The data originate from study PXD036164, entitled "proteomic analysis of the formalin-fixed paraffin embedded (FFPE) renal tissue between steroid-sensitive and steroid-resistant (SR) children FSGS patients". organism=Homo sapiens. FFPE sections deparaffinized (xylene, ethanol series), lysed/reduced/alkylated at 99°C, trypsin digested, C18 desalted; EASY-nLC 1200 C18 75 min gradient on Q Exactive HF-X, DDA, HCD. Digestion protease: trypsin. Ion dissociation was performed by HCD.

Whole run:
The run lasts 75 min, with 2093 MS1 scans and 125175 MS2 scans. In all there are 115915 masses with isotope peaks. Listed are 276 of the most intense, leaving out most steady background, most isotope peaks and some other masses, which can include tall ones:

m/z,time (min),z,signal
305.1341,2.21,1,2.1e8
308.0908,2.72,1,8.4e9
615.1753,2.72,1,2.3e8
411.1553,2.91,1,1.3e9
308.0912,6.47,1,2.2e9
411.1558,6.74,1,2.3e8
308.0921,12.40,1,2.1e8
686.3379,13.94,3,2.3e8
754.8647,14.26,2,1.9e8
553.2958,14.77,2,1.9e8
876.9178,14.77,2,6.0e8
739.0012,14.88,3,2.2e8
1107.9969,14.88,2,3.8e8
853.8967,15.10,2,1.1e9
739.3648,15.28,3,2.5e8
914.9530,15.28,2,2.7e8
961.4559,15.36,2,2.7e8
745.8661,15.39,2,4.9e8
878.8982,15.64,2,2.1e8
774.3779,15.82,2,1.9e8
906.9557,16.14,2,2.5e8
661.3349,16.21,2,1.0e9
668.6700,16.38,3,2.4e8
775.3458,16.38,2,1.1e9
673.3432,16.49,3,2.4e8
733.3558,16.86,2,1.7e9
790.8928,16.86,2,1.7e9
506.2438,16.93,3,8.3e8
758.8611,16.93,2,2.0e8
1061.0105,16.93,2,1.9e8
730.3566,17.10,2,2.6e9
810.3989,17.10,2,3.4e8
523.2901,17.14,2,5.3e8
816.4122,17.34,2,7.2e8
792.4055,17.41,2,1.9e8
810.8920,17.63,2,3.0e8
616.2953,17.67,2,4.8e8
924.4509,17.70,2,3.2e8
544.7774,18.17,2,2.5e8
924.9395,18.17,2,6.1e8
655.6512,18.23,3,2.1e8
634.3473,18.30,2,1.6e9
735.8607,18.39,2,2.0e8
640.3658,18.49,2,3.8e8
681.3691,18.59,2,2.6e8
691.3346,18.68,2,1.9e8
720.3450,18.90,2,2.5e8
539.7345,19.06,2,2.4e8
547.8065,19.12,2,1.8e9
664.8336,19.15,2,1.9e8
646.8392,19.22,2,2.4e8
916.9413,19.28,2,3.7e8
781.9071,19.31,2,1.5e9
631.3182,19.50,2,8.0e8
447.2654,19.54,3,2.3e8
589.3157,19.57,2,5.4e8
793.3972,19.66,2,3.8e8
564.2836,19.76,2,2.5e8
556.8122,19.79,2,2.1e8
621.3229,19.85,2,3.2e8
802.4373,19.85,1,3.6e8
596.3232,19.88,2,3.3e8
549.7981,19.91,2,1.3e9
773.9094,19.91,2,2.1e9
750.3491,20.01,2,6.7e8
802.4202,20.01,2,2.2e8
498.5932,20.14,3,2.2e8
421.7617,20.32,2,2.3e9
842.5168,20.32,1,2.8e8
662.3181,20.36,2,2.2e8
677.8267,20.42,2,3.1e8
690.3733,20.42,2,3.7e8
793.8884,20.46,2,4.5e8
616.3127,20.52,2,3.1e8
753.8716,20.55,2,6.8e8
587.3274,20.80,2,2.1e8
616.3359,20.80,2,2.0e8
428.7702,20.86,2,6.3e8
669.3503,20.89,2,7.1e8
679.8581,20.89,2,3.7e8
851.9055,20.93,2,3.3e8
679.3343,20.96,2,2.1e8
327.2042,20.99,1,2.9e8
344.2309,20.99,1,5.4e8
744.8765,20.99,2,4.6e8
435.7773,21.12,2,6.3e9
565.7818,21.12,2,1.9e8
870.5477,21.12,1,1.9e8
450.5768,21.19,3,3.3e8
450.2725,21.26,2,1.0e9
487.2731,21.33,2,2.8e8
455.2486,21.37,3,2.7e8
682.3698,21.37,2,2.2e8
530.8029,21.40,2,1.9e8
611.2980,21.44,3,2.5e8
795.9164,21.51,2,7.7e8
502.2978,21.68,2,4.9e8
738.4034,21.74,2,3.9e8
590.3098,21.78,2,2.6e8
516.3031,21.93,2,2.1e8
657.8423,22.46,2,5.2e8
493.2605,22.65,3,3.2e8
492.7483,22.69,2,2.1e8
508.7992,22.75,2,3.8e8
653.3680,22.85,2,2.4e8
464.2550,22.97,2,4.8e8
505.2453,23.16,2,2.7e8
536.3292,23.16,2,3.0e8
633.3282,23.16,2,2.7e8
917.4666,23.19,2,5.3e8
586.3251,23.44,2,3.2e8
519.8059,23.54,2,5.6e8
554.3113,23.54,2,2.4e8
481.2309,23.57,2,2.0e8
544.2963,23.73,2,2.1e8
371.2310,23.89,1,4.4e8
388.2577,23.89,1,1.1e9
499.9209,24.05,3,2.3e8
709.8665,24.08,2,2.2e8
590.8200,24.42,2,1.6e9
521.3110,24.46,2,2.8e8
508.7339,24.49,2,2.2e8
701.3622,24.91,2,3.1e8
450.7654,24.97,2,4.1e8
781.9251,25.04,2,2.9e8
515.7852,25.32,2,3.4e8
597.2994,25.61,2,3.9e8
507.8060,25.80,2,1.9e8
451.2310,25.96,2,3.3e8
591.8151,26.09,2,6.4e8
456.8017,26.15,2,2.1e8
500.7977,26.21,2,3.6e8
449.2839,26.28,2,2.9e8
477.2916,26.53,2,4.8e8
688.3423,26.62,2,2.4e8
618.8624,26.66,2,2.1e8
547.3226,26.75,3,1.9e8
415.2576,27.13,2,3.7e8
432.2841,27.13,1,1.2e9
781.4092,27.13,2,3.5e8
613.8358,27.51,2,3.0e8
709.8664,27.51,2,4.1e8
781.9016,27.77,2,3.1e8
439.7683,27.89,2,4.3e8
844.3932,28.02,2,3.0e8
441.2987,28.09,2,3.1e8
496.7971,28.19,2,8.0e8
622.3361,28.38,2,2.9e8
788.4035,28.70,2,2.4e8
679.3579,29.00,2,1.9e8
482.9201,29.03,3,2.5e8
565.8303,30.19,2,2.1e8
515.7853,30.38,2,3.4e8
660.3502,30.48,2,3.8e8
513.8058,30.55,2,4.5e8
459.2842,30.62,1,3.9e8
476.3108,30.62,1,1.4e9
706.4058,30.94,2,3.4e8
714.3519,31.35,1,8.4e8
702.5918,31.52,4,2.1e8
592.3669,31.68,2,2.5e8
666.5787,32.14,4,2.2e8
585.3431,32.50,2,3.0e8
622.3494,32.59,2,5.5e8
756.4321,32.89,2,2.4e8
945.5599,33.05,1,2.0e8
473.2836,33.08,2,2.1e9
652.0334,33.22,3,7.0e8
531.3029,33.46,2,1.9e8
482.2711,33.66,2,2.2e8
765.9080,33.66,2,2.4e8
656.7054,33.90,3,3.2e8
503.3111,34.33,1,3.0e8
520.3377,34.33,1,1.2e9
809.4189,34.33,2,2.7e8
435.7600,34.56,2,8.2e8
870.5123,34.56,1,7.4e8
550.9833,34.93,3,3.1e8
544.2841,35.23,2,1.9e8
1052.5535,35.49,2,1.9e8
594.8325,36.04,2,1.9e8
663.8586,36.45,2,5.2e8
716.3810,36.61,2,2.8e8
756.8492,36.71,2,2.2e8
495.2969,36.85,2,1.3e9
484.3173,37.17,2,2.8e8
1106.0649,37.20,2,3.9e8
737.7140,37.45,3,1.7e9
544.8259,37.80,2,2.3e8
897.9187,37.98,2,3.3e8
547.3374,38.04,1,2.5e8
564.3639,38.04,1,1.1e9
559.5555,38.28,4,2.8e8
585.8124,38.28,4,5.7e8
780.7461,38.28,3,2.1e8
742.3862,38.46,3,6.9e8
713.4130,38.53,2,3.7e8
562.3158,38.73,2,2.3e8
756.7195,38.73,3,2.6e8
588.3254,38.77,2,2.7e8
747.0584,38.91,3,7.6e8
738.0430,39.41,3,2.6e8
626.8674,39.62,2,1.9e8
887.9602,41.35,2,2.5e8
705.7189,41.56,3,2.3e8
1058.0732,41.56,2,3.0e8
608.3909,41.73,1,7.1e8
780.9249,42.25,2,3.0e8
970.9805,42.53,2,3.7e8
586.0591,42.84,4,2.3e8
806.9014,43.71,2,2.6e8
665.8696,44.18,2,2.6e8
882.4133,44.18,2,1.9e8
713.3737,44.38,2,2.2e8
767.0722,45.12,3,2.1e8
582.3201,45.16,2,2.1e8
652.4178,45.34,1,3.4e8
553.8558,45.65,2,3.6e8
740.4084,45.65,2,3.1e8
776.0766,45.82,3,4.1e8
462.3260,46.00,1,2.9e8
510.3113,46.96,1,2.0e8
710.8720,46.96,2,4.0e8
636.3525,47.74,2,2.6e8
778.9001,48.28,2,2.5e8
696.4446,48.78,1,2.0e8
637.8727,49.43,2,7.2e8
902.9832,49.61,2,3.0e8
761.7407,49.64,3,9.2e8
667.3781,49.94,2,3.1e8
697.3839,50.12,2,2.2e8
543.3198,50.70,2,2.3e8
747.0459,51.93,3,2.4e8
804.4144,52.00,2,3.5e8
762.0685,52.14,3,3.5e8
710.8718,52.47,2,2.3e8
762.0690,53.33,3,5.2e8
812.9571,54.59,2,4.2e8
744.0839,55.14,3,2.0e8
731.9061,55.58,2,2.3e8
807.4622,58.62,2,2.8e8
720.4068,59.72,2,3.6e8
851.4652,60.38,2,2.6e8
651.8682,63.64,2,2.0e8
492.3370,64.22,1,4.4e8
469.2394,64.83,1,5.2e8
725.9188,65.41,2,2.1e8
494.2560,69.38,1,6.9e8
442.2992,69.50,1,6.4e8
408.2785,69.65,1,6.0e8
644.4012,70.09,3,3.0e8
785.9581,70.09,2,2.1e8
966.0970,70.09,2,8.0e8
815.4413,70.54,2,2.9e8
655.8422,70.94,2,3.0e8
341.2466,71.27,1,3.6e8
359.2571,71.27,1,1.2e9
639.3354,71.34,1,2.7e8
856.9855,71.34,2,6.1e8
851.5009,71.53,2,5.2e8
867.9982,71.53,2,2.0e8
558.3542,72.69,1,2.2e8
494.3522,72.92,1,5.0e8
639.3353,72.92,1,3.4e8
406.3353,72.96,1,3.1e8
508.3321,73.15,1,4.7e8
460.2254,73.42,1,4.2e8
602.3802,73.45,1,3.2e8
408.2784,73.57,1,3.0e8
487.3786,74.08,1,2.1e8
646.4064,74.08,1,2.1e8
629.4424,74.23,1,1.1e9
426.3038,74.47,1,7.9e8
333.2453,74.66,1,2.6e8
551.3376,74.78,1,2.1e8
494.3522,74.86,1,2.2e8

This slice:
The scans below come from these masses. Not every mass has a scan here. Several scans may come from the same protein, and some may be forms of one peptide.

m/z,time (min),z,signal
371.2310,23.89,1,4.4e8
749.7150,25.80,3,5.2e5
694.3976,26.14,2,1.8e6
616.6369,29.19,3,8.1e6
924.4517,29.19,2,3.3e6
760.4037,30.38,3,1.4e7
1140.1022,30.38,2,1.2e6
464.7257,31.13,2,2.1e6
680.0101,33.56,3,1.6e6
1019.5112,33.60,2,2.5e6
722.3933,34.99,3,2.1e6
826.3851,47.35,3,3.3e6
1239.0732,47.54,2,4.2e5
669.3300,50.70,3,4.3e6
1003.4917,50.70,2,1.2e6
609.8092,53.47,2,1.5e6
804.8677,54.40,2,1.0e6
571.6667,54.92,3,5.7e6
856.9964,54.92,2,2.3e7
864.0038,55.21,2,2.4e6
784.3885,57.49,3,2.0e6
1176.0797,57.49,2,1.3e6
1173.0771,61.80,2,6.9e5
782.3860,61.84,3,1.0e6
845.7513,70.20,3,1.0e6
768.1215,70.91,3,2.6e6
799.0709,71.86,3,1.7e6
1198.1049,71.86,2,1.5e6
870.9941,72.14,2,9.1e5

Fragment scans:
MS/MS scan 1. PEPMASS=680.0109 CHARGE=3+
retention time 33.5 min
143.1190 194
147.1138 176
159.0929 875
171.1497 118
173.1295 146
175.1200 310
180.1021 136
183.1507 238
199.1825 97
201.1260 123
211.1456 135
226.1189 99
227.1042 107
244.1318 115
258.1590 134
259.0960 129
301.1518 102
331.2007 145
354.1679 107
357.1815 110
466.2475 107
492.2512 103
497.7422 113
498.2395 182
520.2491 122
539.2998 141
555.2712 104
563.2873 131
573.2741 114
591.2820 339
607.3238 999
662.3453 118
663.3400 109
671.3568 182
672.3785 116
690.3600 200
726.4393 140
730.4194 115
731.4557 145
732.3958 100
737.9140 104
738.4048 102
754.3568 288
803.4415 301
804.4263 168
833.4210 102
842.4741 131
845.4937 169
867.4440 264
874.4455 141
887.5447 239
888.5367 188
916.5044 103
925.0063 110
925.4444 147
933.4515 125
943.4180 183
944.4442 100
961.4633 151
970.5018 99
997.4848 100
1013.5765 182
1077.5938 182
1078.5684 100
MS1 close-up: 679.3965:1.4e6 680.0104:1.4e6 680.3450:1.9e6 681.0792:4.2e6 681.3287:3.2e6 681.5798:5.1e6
Proposed peptides:
* PSTAYAPEGSPILM(ox)PAYTR | high
From: Oxaloacetate tautomerase FAHD1, mitochondrial (FAHD1, Q6P587)
Assigned peaks: 175.1200 (y1) | 607.3238 (y5) | 754.3568 (y6) | 867.4440 (y7) | 1077.5938 (y9) | 539.2998 (y9^2) | 357.1815 (b4) | 520.2491 (b5) | 591.2820 (b6) | 258.1590 (y2-H2O) | 492.2512 (y4-H2O) | 690.3600 (y6-CH4SO) | 573.2741 (b6-H2O) | 943.4180 (b10-H2O) | 563.2873 (a6)

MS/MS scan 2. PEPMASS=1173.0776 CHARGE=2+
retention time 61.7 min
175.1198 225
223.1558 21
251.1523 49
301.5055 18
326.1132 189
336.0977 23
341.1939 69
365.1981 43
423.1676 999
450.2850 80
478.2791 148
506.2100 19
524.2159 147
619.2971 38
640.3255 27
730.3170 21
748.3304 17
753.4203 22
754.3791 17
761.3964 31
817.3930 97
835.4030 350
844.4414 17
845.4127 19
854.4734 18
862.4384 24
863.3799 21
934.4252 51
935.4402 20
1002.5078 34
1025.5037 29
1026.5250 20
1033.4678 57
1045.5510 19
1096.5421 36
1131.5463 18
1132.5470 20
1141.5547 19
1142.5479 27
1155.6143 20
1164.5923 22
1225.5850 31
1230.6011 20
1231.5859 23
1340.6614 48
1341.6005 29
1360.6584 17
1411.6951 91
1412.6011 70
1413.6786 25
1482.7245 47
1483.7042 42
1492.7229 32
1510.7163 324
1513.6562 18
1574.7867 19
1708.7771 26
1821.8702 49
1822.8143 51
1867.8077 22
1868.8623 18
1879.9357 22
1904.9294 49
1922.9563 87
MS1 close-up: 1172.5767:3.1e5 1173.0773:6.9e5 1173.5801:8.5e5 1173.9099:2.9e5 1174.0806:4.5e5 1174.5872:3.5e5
Proposed peptides:
* HLGGIPWTYAEDAVPTLTPC(triox)R | high
From: Cytochrome b-c1 complex subunit 1, mitochondrial (UQCRC1, P31930)
Assigned peaks: 175.1198 (y1) | 326.1132 (y2) | 423.1676 (y3) | 524.2159 (y4) | 835.4030 (y7) | 934.4252 (y16^2) | 251.1523 (b2) | 365.1981 (b4) | 478.2791 (b5) | 761.3964 (b7) | 1025.5037 (b9) | 1096.5421 (b10) | 1225.5850 (b11) | 1510.7163 (b14) | 1922.9563 (b18) | 506.2100 (y4-H2O) | 619.2971 (y5-H2O) | 817.3930 (y7-H2O) | 1231.5859 (y11-H2O) | 844.4414 (b8-H2O) | 1492.7229 (b14-H2O) | 1904.9294 (b18-H2O) | 223.1558 (a2) | 450.2850 (a5) | 748.3304 (int PWTYAE)

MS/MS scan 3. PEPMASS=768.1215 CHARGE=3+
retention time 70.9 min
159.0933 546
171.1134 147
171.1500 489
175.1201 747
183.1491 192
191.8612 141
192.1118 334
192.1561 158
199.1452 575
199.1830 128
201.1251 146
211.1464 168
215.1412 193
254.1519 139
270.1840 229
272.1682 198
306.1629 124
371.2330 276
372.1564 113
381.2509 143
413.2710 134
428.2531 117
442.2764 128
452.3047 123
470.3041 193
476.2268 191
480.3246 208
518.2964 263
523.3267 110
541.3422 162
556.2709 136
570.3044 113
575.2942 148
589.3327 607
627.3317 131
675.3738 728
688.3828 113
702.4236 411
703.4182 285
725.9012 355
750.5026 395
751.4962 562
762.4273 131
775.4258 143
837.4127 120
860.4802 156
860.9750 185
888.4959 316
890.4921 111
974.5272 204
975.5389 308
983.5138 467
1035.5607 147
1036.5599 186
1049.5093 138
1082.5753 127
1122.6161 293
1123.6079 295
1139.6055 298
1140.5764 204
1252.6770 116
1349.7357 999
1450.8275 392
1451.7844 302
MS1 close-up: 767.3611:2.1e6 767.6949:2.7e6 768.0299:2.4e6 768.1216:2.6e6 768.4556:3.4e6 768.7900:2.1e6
Proposed peptides:
* VVITGIGLVTPLGVGTHLVWDR | very high
From: 3-oxoacyl-[acyl-carrier-protein] synthase, mitochondrial (OXSM, Q9NWU1)
Assigned peaks: 175.1201 (y1) | 476.2268 (y3) | 575.2942 (y4) | 688.3828 (y5) | 983.5138 (y8) | 1082.5753 (y9) | 1139.6055 (y10) | 570.3044 (y10^2) | 1252.6770 (y11) | 1349.7357 (y12) | 675.3738 (y12^2) | 725.9012 (y13^2) | 775.4258 (y14^2) | 860.4802 (y16^2) | 199.1452 (b2) | 413.2710 (b4) | 470.3041 (b5) | 171.1500 (a2) | 762.4273 (prec-NH3^3) | 171.1134 (int GI) | 183.1491 (int PL-CO) | 201.1251 (int VT) | 211.1464 (int PL) | 215.1412 (int IT) | 270.1840 (int GLV) | 371.2330 (int VITG) | 159.0933 (immonium W) | 860.9750 (y16^2 iso1)
Probably mixed in: GTC(cam)NYYANAYSFWLATIER (3+), giving 518.2964 (y4) | 589.3327 (y5) | 888.4959 (y7) | 1035.5607 (y8)

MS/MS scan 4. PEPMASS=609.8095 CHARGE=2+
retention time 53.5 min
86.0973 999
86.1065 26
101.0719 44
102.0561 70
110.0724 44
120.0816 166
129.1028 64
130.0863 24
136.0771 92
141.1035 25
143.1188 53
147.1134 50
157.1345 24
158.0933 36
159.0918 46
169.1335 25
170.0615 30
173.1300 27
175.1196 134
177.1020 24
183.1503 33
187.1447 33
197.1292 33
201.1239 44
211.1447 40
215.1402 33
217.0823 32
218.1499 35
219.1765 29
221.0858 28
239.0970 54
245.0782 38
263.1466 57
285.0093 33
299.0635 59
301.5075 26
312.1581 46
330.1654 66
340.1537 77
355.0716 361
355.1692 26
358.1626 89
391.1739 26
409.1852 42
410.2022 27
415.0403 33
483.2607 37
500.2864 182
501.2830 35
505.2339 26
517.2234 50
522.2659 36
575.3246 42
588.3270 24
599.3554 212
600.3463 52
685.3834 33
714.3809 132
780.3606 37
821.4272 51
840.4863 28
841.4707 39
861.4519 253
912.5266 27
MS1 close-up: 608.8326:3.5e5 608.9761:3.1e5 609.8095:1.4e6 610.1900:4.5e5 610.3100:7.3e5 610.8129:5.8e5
Proposed peptides:
* (fo)-DTIFDVPVER | moderate
From: Gamma-butyrobetaine dioxygenase (BBOX1, O75936), if the peptide is right
Assigned peaks: 175.1196 (y1) | 500.2864 (y4) | 599.3554 (y5) | 714.3809 (y6) | 861.4519 (y7) | 245.0782 (b2) | 358.1626 (b3) | 505.2339 (b4) | 158.0933 (y1-NH3) | 483.2607 (y4-NH3) | 340.1537 (b3-H2O) | 217.0823 (a2) | 330.1654 (a3) | 169.1335 (int VP-CO) | 187.1447 (int TI-CO) | 197.1292 (int VP) | 215.1402 (int TI) | 312.1581 (int DVP) | 86.0973 (immonium L/I) | 102.0561 (immonium E) | 120.0816 (immonium F)

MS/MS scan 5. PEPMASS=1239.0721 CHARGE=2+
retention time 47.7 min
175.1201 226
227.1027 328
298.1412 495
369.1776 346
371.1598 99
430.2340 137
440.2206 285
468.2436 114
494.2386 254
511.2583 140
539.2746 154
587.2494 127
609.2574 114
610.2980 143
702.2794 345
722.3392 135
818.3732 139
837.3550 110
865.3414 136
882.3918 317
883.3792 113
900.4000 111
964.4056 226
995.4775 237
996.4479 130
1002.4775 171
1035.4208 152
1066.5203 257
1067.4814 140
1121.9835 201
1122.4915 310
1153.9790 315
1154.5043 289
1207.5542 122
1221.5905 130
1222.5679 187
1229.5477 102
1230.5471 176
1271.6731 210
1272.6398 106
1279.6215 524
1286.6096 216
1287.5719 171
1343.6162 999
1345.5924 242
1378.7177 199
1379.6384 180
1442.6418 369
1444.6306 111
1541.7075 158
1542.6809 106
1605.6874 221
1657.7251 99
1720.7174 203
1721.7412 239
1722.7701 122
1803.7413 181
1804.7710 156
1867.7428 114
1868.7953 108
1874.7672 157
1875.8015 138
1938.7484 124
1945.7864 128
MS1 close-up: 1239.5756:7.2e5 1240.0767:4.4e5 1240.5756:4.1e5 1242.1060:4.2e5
Proposed peptides:
* AVPEAAAM(ox)DYVGGYALC(cam)LDM(ox)TAR | very high
From: Oxaloacetate tautomerase FAHD1, mitochondrial (FAHD1, Q6P587)
Assigned peaks: 175.1201 (y1) | 494.2386 (y4) | 609.2574 (y5) | 722.3392 (y6) | 882.3918 (y7) | 995.4775 (y8) | 1066.5203 (y9) | 1229.5477 (y10) | 1286.6096 (y11) | 1343.6162 (y12) | 468.2436 (b5) | 539.2746 (b6) | 865.3414 (y7-NH3) | 1279.6215 (y12-CH4SO) | 996.4479 (y18-H2O^2) | 1230.5471 (prec-NH3^2) | 298.1412 (int PEA) | 369.1776 (int PEAA) | 587.2494 (int PEAAAM(ox))

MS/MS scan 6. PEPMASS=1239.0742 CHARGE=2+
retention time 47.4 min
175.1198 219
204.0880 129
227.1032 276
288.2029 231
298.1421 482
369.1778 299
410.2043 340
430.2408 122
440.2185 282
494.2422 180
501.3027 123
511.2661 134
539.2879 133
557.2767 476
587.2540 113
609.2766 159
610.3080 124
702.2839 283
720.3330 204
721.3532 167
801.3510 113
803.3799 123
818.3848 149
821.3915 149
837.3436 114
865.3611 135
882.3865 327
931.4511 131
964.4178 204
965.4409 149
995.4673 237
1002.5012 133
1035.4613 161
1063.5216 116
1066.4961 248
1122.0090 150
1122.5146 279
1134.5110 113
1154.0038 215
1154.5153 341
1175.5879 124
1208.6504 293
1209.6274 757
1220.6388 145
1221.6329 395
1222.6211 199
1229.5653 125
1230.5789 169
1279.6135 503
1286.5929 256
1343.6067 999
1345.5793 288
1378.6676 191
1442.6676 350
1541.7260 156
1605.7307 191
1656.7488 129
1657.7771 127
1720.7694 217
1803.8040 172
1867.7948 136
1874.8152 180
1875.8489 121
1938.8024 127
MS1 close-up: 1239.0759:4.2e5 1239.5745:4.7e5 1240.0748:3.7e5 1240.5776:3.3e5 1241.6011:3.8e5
Same precursor as scan 5 and at about the same time. Shared peaks include scan 5's y1, y4, y7, y8, y9, y10, y11 and y12.
Proposed peptides:
* AVPEAAAM(ox)DYVGGYALC(cam)LDM(ox)TAR | very high
From: Oxaloacetate tautomerase FAHD1, mitochondrial (FAHD1, Q6P587)
Assigned peaks: 175.1198 (y1) | 494.2422 (y4) | 609.2766 (y5) | 882.3865 (y7) | 995.4673 (y8) | 1066.4961 (y9) | 1229.5653 (y10) | 1286.5929 (y11) | 1343.6067 (y12) | 1442.6676 (y13) | 1605.7307 (y14) | 803.3799 (y14^2) | 1720.7694 (y15) | 1867.7948 (y16) | 1938.8024 (y17) | 1154.0038 (y21^2) | 539.2879 (b6) | 610.3080 (b7) | 1035.4613 (b10) | 1134.5110 (b11) | 430.2408 (y4-CH4SO) | 818.3848 (y7-CH4SO) | 865.3611 (y7-NH3) | 1002.5012 (y9-CH4SO) | 1279.6135 (y12-CH4SO) | 1803.8040 (y16-CH4SO) | 1122.0090 (y21-CH4SO^2) | 298.1421 (int PEA) | 369.1778 (int PEAA) | 587.2540 (int PEAAAM(ox)) | 1122.5146 (y21-CH4SO^2 iso1) | 1154.5153 (y21^2 iso1) | 1230.5789 (y10 iso1)

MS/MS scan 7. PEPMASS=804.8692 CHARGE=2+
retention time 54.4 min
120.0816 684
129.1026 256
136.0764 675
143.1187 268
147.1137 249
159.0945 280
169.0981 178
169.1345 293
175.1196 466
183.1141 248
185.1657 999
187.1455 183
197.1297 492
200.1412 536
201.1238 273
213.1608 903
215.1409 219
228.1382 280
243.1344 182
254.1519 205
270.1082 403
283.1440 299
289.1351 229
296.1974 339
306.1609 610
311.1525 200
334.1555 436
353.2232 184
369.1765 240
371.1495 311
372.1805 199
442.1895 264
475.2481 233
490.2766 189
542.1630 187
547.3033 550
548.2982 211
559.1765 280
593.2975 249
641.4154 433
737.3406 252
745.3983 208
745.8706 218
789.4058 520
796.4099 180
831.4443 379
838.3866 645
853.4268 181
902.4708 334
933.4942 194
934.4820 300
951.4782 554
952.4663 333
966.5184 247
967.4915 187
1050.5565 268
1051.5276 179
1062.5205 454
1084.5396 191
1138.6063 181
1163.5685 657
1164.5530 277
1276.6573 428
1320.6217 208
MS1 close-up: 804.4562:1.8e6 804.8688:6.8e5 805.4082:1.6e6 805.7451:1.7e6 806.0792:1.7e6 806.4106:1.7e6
Proposed peptides:
* (fo)-MNP(ox)GDVITFDNWR | moderate
* (fo)-M(ox)NPGDVITFDNWR | very low
The doubt is over which residue is modified.
From: Gamma-butyrobetaine dioxygenase (BBOX1, O75936)
Assigned peaks (top candidate): 175.1196 (y1) | 475.2481 (y3) | 737.3406 (y5) | 838.3866 (y6) | 951.4782 (y7) | 1050.5565 (y8) | 559.1765 (b5) | 542.1630 (b5-NH3) | 120.0816 (immonium F) | 159.0945 (immonium W)

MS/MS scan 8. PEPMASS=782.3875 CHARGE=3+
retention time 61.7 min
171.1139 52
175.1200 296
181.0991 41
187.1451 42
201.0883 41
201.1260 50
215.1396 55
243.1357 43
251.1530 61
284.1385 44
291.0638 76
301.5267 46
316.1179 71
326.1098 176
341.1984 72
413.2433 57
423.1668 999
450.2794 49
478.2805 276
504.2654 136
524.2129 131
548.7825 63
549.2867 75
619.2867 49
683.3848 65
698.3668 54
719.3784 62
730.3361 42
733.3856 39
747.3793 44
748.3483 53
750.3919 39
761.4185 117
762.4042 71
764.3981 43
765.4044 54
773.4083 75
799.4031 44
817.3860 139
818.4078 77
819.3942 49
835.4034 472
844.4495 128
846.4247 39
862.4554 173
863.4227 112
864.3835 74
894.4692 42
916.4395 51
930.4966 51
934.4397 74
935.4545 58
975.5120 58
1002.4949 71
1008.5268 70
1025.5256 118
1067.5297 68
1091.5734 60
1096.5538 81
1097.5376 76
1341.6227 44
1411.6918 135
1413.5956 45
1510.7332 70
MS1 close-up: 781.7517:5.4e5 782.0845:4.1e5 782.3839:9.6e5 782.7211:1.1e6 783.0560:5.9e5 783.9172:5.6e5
The same neutral mass as scan 2, in a different charge state and at about the same time. Shared peaks include that scan's b10, b14, y1, y2, y3, y4, y7 and y16^2.
Proposed peptides:
* HLGGIPWTYAEDAVPTLTPC(triox)R | high
From: Cytochrome b-c1 complex subunit 1, mitochondrial (UQCRC1, P31930)
Assigned peaks: 175.1200 (y1) | 326.1098 (y2) | 423.1668 (y3) | 524.2129 (y4) | 835.4034 (y7) | 934.4397 (y16^2) | 251.1530 (b2) | 478.2805 (b5) | 761.4185 (b7) | 862.4554 (b8) | 1025.5256 (b9) | 1096.5538 (b10) | 548.7825 (b10^2) | 1411.6918 (b13) | 1510.7332 (b14) | 619.2867 (y5-H2O) | 817.3860 (y7-H2O) | 916.4395 (y8-H2O) | 844.4495 (b8-H2O) | 504.2654 (b9-H2O^2) | 171.1139 (int LG) | 187.1451 (int TL-CO) | 201.0883 (int AE) | 215.1396 (int TL) | 284.1385 (int PW) | 316.1179 (int AED) | 413.2433 (int PTLT) | 549.2867 (b10^2 iso1)

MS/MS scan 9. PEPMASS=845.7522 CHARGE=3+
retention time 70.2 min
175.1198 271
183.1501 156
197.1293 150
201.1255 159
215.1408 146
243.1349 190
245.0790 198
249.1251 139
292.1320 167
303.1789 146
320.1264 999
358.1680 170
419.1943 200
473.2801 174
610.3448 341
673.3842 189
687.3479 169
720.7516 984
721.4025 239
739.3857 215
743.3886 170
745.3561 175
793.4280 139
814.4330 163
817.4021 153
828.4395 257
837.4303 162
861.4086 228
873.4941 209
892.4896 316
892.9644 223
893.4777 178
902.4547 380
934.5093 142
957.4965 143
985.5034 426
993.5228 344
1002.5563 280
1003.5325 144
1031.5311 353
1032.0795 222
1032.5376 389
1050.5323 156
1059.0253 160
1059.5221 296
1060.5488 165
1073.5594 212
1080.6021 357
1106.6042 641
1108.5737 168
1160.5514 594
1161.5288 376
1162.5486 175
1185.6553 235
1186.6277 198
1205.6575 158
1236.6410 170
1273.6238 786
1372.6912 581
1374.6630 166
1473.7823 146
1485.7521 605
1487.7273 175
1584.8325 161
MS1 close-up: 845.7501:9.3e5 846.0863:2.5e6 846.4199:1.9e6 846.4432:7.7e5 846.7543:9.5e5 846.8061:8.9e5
Proposed peptides:
* DGFVM(ox)GEGAAVLVLEEYEHAVQR | very high
From: 3-oxoacyl-[acyl-carrier-protein] synthase, mitochondrial (OXSM, Q9NWU1)
Assigned peaks: 175.1198 (y1) | 303.1789 (y2) | 473.2801 (y4) | 610.3448 (y5) | 739.3857 (y6) | 902.4547 (y7) | 1160.5514 (y9) | 1273.6238 (y10) | 1372.6912 (y11) | 1485.7521 (y12) | 743.3886 (y12^2) | 1584.8325 (y13) | 828.4395 (y14^2) | 985.5034 (y18^2) | 1059.0253 (y19^2) | 1108.5737 (y20^2) | 320.1264 (b3) | 419.1943 (b4) | 292.1320 (a3) | 1059.5221 (y19^2 iso1)

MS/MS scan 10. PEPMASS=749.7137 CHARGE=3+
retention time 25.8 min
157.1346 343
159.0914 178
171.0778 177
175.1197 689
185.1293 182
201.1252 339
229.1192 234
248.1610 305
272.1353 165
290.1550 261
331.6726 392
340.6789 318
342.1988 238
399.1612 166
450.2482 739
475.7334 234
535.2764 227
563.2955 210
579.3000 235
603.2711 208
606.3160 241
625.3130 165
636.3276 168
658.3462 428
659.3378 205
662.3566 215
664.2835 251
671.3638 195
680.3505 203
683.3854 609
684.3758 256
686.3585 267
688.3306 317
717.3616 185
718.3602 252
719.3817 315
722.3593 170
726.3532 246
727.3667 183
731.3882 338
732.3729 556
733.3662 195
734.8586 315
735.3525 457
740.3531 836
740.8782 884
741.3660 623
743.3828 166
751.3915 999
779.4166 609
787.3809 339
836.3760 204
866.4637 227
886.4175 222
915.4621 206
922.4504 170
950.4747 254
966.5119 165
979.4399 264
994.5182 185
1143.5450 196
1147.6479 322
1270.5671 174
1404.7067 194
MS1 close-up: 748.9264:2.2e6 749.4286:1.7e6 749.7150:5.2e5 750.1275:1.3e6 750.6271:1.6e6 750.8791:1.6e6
Proposed peptides:
* RN(deam)GLHTVPTEM(ox)QFLASTEAK | moderate
* RN(deam)GLHTVP(ox)TEMQFLASTEAK | very low
The doubt is over which residue is modified.
From: Na(+)/dicarboxylate cotransporter 3 (SLC13A3, Q8WWT9)
Assigned peaks (top candidate): 535.2764 (y5) | 606.3160 (y6) | 719.3817 (y7) | 866.4637 (y8) | 994.5182 (y9) | 734.8586 (y13^2) | 659.3378 (y18^3) | 272.1353 (b2) | 579.3000 (b5) | 290.1550 (b5^2) | 680.3505 (b6) | 340.6789 (b6^2) | 779.4166 (b7) | 201.1252 (y2-NH3) | 1404.7067 (y13-CH4SO) | 726.3532 (y13-NH3^2) | 331.6726 (b6-H2O^2)

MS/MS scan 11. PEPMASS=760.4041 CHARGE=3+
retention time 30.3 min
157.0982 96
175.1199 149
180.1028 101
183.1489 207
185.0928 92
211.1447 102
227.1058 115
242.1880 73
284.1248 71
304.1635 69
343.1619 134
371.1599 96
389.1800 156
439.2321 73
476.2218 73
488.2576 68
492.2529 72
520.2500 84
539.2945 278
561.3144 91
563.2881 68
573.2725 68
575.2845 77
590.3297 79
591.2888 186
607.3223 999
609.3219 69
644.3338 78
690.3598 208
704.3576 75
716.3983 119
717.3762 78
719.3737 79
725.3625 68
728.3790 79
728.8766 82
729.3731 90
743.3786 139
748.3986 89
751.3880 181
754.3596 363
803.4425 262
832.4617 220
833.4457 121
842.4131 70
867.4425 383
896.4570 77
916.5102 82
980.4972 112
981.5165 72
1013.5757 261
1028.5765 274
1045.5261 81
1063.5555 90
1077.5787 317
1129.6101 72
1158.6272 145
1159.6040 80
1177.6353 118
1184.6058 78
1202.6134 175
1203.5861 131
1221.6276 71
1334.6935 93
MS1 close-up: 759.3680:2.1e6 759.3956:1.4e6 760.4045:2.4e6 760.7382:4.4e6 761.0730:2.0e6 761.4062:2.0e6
Relative to scan 1, this peptide measures about 241.18 Da heavier. Recurring here: that scan's y1, y5, y6, y7, y9 and y9^2. Moved by the same mass: that scan's b6 to 832.4617 (b8 here).
Proposed peptides:
* LKPSTAYAPEGSPILM(ox)PAYTR | high
From: Oxaloacetate tautomerase FAHD1, mitochondrial (FAHD1, Q6P587)
Assigned peaks: 175.1199 (y1) | 439.2321 (y3) | 607.3223 (y5) | 304.1635 (y5^2) | 754.3596 (y6) | 867.4425 (y7) | 1077.5787 (y9) | 539.2945 (y9^2) | 1221.6276 (y11) | 242.1880 (b2) | 832.4617 (b8) | 1202.6134 (b12) | 690.3598 (y6-CH4SO) | 803.4425 (y7-CH4SO) | 1184.6058 (b12-H2O) | 284.1248 (int PEG) | 371.1599 (int PEGS)

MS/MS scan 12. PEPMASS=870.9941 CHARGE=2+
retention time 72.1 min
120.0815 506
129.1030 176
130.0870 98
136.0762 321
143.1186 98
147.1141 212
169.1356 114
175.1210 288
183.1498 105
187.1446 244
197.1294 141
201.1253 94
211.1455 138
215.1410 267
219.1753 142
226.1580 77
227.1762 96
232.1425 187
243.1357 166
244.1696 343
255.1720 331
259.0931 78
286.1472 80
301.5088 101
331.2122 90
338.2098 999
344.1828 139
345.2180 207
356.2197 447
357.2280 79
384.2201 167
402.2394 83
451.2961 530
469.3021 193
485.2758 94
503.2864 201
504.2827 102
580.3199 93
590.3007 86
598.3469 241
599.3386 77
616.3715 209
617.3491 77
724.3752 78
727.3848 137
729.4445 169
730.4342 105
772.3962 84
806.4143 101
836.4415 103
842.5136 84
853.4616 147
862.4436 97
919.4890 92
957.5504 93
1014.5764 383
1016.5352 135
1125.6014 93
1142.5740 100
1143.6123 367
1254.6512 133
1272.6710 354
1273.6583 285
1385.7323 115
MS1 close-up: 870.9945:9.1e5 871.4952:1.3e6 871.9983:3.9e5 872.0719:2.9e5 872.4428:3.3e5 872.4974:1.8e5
Proposed peptides:
* (fo)-IITLEEGDIILTGTPK | high
From: Oxaloacetate tautomerase FAHD1, mitochondrial (FAHD1, Q6P587)
Assigned peaks: 147.1141 (y1) | 244.1696 (y2) | 345.2180 (y3) | 402.2394 (y4) | 503.2864 (y5) | 616.3715 (y6) | 729.4445 (y7) | 957.5504 (y9) | 1014.5764 (y10) | 1143.6123 (y11) | 1272.6710 (y12) | 1385.7323 (y13) | 255.1720 (b2) | 356.2197 (b3) | 469.3021 (b4) | 598.3469 (b5) | 727.3848 (b6) | 1125.6014 (b10) | 129.1030 (y1-H2O) | 130.0870 (y1-NH3) | 226.1580 (y2-H2O) | 384.2201 (y4-H2O) | 485.2758 (y5-H2O) | 599.3386 (y6-NH3) | 1254.6512 (y12-H2O) | 338.2098 (b3-H2O) | 451.2961 (b4-H2O) | 227.1762 (a2) | 187.1446 (int IT-CO) | 197.1294 (int IT-H2O) | 215.1410 (int IT) | 243.1357 (int LE) | 259.0931 (int EE) | 344.1828 (int TLE)

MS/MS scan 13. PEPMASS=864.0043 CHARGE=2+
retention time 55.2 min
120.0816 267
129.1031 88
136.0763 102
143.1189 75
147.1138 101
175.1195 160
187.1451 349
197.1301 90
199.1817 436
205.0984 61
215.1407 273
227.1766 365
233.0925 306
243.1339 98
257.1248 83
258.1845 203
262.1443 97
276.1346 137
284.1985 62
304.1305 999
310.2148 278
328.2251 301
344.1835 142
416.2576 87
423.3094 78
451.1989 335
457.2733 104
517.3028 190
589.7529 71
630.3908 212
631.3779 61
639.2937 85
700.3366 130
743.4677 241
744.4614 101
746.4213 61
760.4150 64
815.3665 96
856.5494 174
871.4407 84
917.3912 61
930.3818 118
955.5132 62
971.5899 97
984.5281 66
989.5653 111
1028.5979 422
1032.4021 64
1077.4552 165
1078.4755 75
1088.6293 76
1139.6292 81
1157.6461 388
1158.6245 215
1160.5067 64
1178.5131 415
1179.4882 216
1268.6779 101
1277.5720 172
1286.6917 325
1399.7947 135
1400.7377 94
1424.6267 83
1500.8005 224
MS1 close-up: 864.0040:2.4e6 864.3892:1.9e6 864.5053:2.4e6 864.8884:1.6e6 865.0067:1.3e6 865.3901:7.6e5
Proposed peptides: no reliable match

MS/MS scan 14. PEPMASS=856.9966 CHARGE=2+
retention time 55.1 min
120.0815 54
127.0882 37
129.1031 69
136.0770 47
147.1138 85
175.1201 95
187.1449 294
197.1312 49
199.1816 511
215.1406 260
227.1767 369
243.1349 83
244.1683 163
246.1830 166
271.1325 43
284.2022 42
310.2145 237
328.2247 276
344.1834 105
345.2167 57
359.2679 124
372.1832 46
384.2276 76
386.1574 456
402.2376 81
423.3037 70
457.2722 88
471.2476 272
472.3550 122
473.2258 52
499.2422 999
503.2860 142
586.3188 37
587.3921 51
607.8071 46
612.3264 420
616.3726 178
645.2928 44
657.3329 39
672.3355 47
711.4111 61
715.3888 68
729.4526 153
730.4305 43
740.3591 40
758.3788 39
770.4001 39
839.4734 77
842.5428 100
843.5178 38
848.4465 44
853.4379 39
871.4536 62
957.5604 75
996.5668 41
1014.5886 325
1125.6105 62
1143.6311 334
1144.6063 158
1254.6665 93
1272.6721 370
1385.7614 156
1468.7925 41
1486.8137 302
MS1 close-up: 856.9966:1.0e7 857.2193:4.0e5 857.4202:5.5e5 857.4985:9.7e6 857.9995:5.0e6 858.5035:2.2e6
Against scan 12, the neutral mass is about 28.00 Da lighter. Recurring here: scan 12's y5, y6, y7, y9, y10, y11, y12 and y13. Shifted by that mass: scan 12's b2 to 227.1767, b3 to 328.2247.
Proposed peptides:
* IITLEEGDIILTGTPK | very high
From: Oxaloacetate tautomerase FAHD1, mitochondrial (FAHD1, Q6P587)
Assigned peaks: 147.1138 (y1) | 244.1683 (y2) | 345.2167 (y3) | 402.2376 (y4) | 503.2860 (y5) | 616.3726 (y6) | 729.4526 (y7) | 842.5428 (y8) | 957.5604 (y9) | 1014.5886 (y10) | 1143.6311 (y11) | 1272.6721 (y12) | 1385.7614 (y13) | 1486.8137 (y14) | 227.1767 (b2) | 328.2247 (b3) | 871.4536 (b8) | 129.1031 (y1-H2O) | 384.2276 (y4-H2O) | 996.5668 (y10-H2O) | 1125.6105 (y11-H2O) | 1254.6665 (y12-H2O) | 1468.7925 (y14-H2O) | 310.2145 (b3-H2O) | 423.3037 (b4-H2O) | 853.4379 (b8-H2O) | 199.1816 (a2) | 187.1449 (int IT-CO) | 197.1312 (int IT-H2O) | 215.1406 (int IT) | 243.1349 (int LE) | 344.1834 (int TLE) | 457.2722 (int ITLE) | 473.2258 (int TLEE)

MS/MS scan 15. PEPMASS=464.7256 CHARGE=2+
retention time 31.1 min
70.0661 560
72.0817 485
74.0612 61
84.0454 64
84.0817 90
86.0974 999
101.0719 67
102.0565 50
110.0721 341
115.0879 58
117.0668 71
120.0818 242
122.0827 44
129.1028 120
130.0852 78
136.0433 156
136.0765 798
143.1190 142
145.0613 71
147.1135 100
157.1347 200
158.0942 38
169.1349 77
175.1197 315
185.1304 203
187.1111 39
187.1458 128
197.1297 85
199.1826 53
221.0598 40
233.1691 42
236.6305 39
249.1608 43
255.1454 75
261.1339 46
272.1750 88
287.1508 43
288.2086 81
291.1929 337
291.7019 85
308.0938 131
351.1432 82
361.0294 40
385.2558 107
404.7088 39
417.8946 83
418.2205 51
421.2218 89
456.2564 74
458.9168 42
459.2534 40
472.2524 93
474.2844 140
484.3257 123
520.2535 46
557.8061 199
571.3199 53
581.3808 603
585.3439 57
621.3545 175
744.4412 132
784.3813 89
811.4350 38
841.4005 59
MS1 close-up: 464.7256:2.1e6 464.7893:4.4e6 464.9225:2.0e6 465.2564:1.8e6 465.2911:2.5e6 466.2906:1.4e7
Proposed peptides:
* SGM(diox)FWLR | moderate
From: Cytochrome b-c1 complex subunit 1, mitochondrial (UQCRC1, P31930), if the peptide is right
Assigned peaks: 175.1197 (y1) | 288.2086 (y2) | 474.2844 (y3) | 621.3545 (y4) | 784.3813 (y5) | 841.4005 (y6) | 145.0613 (b2) | 308.0938 (b3) | 158.0942 (y1-NH3) | 117.0668 (a2) | 86.0974 (immonium L/I) | 120.0818 (immonium F)

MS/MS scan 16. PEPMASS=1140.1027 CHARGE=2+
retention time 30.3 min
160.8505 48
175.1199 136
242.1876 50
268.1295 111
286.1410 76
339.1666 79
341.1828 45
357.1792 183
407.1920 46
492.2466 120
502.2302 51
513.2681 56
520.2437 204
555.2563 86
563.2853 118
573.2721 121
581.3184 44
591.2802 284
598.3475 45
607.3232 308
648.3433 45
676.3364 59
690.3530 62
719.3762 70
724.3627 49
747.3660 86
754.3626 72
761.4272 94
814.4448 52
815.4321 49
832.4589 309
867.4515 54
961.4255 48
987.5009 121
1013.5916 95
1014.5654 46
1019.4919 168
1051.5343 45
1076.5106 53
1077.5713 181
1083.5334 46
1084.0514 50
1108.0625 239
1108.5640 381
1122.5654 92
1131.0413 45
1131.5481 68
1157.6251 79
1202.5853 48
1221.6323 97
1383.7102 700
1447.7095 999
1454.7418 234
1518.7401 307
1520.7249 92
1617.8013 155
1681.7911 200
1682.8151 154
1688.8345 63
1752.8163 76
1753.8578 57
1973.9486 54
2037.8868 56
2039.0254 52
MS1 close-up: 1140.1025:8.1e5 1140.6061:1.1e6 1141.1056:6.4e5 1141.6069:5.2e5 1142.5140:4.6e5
The same neutral mass as scan 11, at another charge and at about the same time. Recurring here: scan 11's b2, b8, y1, y5, y6, y7, y9 and y11.
Proposed peptides:
* LKPSTAYAPEGSPILM(ox)PAYTR | very high
From: Oxaloacetate tautomerase FAHD1, mitochondrial (FAHD1, Q6P587)
Assigned peaks: 175.1199 (y1) | 607.3232 (y5) | 754.3626 (y6) | 867.4515 (y7) | 1077.5713 (y9) | 1221.6323 (y11) | 1447.7095 (y13) | 724.3627 (y13^2) | 1518.7401 (y14) | 1019.4919 (y19^2) | 1083.5334 (y20^2) | 242.1876 (b2) | 598.3475 (b6) | 761.4272 (b7) | 832.4589 (b8) | 1202.5853 (b12) | 690.3530 (y6-CH4SO) | 1157.6251 (y11-CH4SO) | 987.5009 (y19-CH4SO^2) | 581.3184 (b6-NH3) | 814.4448 (b8-H2O) | 815.4321 (b8-NH3) | 268.1295 (int PST-H2O) | 286.1410 (int PST) | 357.1792 (int PSTA) | 407.1920 (int TAYA) | 520.2437 (int PSTAY) | 591.2802 (int PSTAYA)

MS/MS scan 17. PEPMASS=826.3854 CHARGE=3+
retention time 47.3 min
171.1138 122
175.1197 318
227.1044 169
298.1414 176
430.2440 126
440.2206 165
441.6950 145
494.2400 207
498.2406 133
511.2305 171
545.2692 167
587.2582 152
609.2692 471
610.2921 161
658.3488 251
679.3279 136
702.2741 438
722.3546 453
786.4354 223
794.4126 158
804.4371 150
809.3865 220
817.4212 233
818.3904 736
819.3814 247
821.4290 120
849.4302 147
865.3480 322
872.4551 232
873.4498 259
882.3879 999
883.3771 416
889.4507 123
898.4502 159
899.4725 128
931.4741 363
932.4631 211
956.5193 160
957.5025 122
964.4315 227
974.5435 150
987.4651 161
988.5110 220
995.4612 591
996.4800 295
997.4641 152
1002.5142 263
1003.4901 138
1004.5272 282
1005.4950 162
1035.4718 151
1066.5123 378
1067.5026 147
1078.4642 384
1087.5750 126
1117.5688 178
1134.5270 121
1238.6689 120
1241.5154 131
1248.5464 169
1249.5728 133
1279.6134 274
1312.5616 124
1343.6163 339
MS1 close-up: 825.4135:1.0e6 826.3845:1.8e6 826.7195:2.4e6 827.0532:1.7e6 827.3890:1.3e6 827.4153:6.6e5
Same neutral mass as scan 6, at another charge and at about the same time. Recurring here: scan 6's b11, y1, y4, y5, y7, y8, y9 and y12.
Proposed peptides:
* AVPEAAAM(ox)DYVGGYALC(cam)LDM(ox)TAR | high
From: Oxaloacetate tautomerase FAHD1, mitochondrial (FAHD1, Q6P587)
Assigned peaks: 175.1197 (y1) | 494.2400 (y4) | 609.2692 (y5) | 722.3546 (y6) | 882.3879 (y7) | 441.6950 (y7^2) | 995.4612 (y8) | 498.2406 (y8^2) | 1066.5123 (y9) | 1343.6163 (y12) | 171.1138 (b2) | 1035.4718 (b10) | 1134.5270 (b11) | 1248.5464 (b13) | 430.2440 (y4-CH4SO) | 545.2692 (y5-CH4SO) | 818.3904 (y7-CH4SO) | 865.3480 (y7-NH3) | 931.4741 (y8-CH4SO) | 1002.5142 (y9-CH4SO) | 1279.6134 (y12-CH4SO) | 298.1414 (int PEA)

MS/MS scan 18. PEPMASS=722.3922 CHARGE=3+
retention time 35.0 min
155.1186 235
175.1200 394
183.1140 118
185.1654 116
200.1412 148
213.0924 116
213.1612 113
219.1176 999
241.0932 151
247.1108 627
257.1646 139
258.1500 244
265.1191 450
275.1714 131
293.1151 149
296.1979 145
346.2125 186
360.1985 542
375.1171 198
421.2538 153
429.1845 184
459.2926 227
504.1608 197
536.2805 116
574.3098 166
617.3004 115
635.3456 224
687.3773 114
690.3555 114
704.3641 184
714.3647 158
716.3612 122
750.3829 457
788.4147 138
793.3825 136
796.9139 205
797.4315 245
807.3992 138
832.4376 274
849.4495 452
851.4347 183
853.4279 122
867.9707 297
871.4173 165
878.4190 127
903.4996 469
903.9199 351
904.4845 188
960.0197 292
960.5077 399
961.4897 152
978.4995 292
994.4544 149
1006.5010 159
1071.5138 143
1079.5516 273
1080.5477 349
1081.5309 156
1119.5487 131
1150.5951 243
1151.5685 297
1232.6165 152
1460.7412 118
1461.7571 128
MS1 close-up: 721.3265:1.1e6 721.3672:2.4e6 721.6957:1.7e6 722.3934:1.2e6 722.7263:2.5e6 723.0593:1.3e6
Proposed peptides:
* M(ox)VLAAAGGVEH(cam)QQLLDLAQK | moderate
* M(ox)VLAAAGGVE(cam)HQQLLDLAQK | very low
The doubt is over which residue is modified.
From: Cytochrome b-c1 complex subunit 1, mitochondrial (UQCRC1, P31930), if the peptide is right
Assigned peaks (top candidate): 275.1714 (y2) | 346.2125 (y3) | 459.2926 (y4) | 574.3098 (y5) | 690.3555 (y11^2) | 796.9139 (y14^2) | 832.4376 (y15^2) | 867.9707 (y16^2) | 960.0197 (y18^2) | 247.1108 (b2) | 360.1985 (b3) | 1461.7571 (y12-NH3) | 788.4147 (y14-NH3^2) | 183.1140 (b2-CH4SO) | 296.1979 (b3-CH4SO) | 1460.7412 (b14-H2O) | 219.1176 (a2)

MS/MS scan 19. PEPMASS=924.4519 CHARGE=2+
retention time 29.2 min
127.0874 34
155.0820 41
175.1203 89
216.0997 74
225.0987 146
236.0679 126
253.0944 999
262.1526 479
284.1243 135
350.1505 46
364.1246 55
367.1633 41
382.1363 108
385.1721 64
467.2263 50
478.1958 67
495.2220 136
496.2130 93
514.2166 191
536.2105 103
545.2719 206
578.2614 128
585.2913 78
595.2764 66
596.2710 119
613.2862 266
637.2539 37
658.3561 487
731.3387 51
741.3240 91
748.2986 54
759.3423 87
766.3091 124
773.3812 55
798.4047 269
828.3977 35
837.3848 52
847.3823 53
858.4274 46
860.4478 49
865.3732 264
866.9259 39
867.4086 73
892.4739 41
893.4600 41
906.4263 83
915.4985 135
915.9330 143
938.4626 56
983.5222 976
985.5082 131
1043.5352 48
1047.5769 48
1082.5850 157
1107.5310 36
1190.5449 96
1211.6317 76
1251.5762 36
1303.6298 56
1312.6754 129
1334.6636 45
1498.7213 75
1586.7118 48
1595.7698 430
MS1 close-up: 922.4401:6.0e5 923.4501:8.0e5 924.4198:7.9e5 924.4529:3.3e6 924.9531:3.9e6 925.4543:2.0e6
Proposed peptides:
* DHPGETEVPLDLPADSR | very high
From: Na(+)/dicarboxylate cotransporter 3 (SLC13A3, Q8WWT9)
Assigned peaks: 175.1203 (y1) | 262.1526 (y2) | 545.2719 (y5) | 658.3561 (y6) | 773.3812 (y7) | 983.5222 (y9) | 1082.5850 (y10) | 1211.6317 (y11) | 1312.6754 (y12) | 1498.7213 (y14) | 1595.7698 (y15) | 798.4047 (y15^2) | 866.9259 (y16^2) | 253.0944 (b2) | 350.1505 (b3) | 536.2105 (b5) | 637.2539 (b6) | 766.3091 (b7) | 865.3732 (b8) | 1190.5449 (b11) | 1303.6298 (b12) | 1586.7118 (b15) | 837.3848 (b16^2) | 858.4274 (y16-NH3^2) | 748.2986 (b7-H2O) | 225.0987 (a2) | 915.9330 (prec-NH3^2) | 127.0874 (int PG-CO) | 155.0820 (int PG) | 284.1243 (int PGE) | 385.1721 (int PGET) | 514.2166 (int PGETE) | 613.2862 (int PGETEV)

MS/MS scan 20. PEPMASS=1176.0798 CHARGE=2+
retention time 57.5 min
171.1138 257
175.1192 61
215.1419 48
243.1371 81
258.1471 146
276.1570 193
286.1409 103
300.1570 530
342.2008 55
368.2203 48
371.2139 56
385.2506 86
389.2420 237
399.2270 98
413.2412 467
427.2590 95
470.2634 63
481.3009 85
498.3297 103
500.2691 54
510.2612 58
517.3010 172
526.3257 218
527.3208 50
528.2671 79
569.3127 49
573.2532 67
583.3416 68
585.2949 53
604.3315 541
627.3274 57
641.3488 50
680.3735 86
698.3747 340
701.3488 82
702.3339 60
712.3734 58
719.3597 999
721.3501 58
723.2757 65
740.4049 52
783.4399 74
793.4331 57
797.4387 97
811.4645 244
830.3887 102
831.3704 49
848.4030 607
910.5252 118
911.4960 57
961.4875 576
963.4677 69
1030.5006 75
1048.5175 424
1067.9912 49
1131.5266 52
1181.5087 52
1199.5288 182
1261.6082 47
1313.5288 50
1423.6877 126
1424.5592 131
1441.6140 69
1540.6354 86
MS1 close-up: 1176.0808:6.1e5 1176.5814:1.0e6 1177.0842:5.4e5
Proposed peptides:
* AVELLGDIVQNC(triox)SLEDSQIEK | high
From: Cytochrome b-c1 complex subunit 1, mitochondrial (UQCRC1, P31930)
Assigned peaks: 276.1570 (y2) | 389.2420 (y3) | 517.3010 (y4) | 604.3315 (y5) | 719.3597 (y6) | 848.4030 (y7) | 961.4875 (y8) | 1048.5175 (y9) | 1441.6140 (y12) | 171.1138 (b2) | 300.1570 (b3) | 413.2412 (b4) | 526.3257 (b5) | 583.3416 (b6) | 698.3747 (b7) | 811.4645 (b8) | 910.5252 (b9) | 258.1471 (y2-H2O) | 500.2691 (y4-NH3) | 701.3488 (y6-H2O) | 702.3339 (y6-NH3) | 830.3887 (y7-H2O) | 831.3704 (y7-NH3) | 1030.5006 (y9-H2O) | 1181.5087 (y10-H2O) | 498.3297 (a5) | 215.1419 (int EL-CO) | 243.1371 (int EL) | 286.1409 (int LGD) | 342.2008 (int VEL) | 399.2270 (int LLGD)

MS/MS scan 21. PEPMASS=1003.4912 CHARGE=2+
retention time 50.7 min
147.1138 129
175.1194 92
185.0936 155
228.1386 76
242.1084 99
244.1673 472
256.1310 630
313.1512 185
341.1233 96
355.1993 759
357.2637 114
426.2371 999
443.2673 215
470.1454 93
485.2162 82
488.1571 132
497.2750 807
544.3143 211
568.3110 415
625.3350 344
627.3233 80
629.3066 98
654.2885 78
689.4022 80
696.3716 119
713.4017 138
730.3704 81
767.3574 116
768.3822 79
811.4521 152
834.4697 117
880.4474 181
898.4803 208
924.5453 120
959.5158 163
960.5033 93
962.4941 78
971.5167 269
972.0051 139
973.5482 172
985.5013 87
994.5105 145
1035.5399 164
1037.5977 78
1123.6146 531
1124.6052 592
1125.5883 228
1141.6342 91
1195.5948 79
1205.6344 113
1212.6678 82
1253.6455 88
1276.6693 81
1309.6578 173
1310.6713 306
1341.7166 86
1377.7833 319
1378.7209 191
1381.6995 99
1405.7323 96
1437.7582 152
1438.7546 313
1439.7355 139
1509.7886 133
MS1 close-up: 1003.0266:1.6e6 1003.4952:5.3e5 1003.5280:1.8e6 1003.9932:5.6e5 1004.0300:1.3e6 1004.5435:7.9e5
Proposed peptides:
* ENDEIEAGIHGLVSM(ox)TFK | high
From: Oxaloacetate tautomerase FAHD1, mitochondrial (FAHD1, Q6P587)
Assigned peaks: 147.1138 (y1) | 629.3066 (y5) | 898.4803 (y8) | 1035.5399 (y9) | 1205.6344 (y11) | 1276.6693 (y12) | 1405.7323 (y13) | 488.1571 (b4) | 880.4474 (y8-H2O) | 470.1454 (b4-H2O)

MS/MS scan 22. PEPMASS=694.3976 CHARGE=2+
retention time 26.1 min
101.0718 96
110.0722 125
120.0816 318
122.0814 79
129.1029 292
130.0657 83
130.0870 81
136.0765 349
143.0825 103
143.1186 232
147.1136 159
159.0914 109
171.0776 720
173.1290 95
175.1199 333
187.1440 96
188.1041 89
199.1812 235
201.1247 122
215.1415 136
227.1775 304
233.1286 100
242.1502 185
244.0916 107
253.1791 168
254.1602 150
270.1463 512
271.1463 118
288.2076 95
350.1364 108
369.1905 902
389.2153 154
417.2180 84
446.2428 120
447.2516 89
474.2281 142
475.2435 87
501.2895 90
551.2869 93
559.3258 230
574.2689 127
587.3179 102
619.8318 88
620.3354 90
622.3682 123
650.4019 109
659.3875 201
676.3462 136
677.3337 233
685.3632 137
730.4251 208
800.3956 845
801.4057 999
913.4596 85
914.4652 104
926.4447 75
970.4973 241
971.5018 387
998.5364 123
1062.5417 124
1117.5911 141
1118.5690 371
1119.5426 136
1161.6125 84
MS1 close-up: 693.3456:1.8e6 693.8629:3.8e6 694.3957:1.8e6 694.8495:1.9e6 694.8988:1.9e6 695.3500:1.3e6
Proposed peptides:
* ILVNM(ox)AAGQVSIR | high
From: 3-oxoacyl-[acyl-carrier-protein] synthase, mitochondrial (OXSM, Q9NWU1)
Assigned peaks: 175.1199 (y1) | 288.2076 (y2) | 659.3875 (y6) | 730.4251 (y7) | 1062.5417 (y10) | 1161.6125 (y11) | 227.1775 (b2) | 199.1812 (a2) | 101.0718 (immonium Q)

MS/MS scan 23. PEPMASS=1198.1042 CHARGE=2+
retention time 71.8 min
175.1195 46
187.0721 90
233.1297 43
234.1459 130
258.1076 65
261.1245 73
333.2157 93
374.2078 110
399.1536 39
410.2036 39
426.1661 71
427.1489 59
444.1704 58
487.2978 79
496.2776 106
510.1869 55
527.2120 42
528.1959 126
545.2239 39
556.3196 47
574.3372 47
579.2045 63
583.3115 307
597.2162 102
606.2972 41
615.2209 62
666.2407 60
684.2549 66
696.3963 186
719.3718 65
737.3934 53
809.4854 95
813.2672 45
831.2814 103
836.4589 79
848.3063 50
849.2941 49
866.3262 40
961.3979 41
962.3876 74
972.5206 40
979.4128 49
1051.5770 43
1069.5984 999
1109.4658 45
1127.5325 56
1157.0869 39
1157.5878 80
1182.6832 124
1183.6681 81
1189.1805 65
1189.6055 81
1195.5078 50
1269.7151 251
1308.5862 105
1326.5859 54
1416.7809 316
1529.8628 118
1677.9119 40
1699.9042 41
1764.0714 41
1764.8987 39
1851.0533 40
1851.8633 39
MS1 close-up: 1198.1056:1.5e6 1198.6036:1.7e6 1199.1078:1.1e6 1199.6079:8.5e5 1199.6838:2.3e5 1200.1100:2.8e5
Proposed peptides:
* QEGETSSM(ox)IFSIPYIISYVSK | very high
From: Oxaloacetate tautomerase FAHD1, mitochondrial (FAHD1, Q6P587)
Assigned peaks: 234.1459 (y2) | 333.2157 (y3) | 496.2776 (y4) | 583.3115 (y5) | 696.3963 (y6) | 809.4854 (y7) | 1069.5984 (y9) | 1182.6832 (y10) | 1269.7151 (y11) | 1416.7809 (y12) | 1529.8628 (y13) | 258.1076 (b2) | 444.1704 (b4) | 545.2239 (b5) | 866.3262 (b8) | 979.4128 (b9) | 1326.5859 (b12) | 1051.5770 (y9-H2O) | 426.1661 (b4-H2O) | 427.1489 (b4-NH3) | 527.2120 (b5-H2O) | 528.1959 (b5-NH3) | 615.2209 (b6-NH3) | 848.3063 (b8-H2O) | 849.2941 (b8-NH3) | 961.3979 (b9-H2O) | 962.3876 (b9-NH3) | 1109.4658 (b10-NH3) | 1195.5078 (b11-H2O) | 1308.5862 (b12-H2O) | 187.0721 (int EG) | 233.1297 (int PY-CO) | 261.1245 (int PY) | 374.2078 (int IPY) | 487.2978 (int IPYI) | 737.3934 (int PYIISY)

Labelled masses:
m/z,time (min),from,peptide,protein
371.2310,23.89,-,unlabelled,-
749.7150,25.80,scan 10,RN(deam)GLHTVPTEM(ox)QFLASTEAK (site uncertain),SLC13A3
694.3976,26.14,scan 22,ILVNM(ox)AAGQVSIR,OXSM
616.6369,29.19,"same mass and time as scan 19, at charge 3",DHPGETEVPLDLPADSR,SLC13A3
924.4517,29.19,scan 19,DHPGETEVPLDLPADSR,SLC13A3
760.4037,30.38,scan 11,LKPSTAYAPEGSPILM(ox)PAYTR,FAHD1
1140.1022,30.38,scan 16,LKPSTAYAPEGSPILM(ox)PAYTR,FAHD1
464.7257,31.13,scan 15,SGM(diox)FWLR (uncertain),"UQCRC1, if the peptide is right"
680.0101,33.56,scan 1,PSTAYAPEGSPILM(ox)PAYTR,FAHD1
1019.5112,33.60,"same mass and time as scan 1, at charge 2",PSTAYAPEGSPILM(ox)PAYTR,FAHD1
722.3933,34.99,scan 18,M(ox)VLAAAGGVEH(cam)QQLLDLAQK (uncertain),"UQCRC1, if the peptide is right"
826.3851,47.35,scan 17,AVPEAAAM(ox)DYVGGYALC(cam)LDM(ox)TAR,FAHD1
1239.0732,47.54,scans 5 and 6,AVPEAAAM(ox)DYVGGYALC(cam)LDM(ox)TAR,FAHD1
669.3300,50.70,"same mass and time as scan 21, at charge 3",ENDEIEAGIHGLVSM(ox)TFK,FAHD1
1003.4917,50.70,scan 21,ENDEIEAGIHGLVSM(ox)TFK,FAHD1
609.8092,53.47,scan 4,(fo)-DTIFDVPVER (uncertain),"BBOX1, if the peptide is right"
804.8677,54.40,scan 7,(fo)-MNP(ox)GDVITFDNWR (site uncertain),BBOX1
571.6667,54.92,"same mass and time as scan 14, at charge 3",IITLEEGDIILTGTPK,FAHD1
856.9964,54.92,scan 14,IITLEEGDIILTGTPK,FAHD1
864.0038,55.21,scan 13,unlabelled,-
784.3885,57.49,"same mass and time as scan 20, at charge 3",AVELLGDIVQNC(triox)SLEDSQIEK,UQCRC1
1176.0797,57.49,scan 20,AVELLGDIVQNC(triox)SLEDSQIEK,UQCRC1
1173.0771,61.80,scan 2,HLGGIPWTYAEDAVPTLTPC(triox)R,UQCRC1
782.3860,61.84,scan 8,HLGGIPWTYAEDAVPTLTPC(triox)R,UQCRC1
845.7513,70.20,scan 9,DGFVM(ox)GEGAAVLVLEEYEHAVQR,OXSM
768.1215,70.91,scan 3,VVITGIGLVTPLGVGTHLVWDR,OXSM
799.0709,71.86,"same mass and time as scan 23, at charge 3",QEGETSSM(ox)IFSIPYIISYVSK,FAHD1
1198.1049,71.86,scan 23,QEGETSSM(ox)IFSIPYIISYVSK,FAHD1
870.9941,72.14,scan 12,(fo)-IITLEEGDIILTGTPK,FAHD1

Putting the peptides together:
- Scans 1, 5, 6, 11, 12, 14, 16, 17, 21 and 23: 6 peptides of Oxaloacetate tautomerase FAHD1, mitochondrial (FAHD1, Q6P587). These scans cover residues 43-63, 81-103, 155-191 and 198-215 of its 221 residues.
- Scans 2, 8 and 20: 2 peptides of Cytochrome b-c1 complex subunit 1, mitochondrial (UQCRC1, P31930). These scans cover residues 143-163 and 249-269 of its 480 residues. Scans 15 and 18 may belong here too.
- Scans 3, 9 and 22: 3 peptides of 3-oxoacyl-[acyl-carrier-protein] synthase, mitochondrial (OXSM, Q9NWU1). These scans cover residues 44-65, 183-195 and 272-294 of its 459 residues.
- Scans 10 and 19: 2 peptides of Na(+)/dicarboxylate cotransporter 3 (SLC13A3, Q8WWT9). These scans cover residues 185-221 of its 602 residues.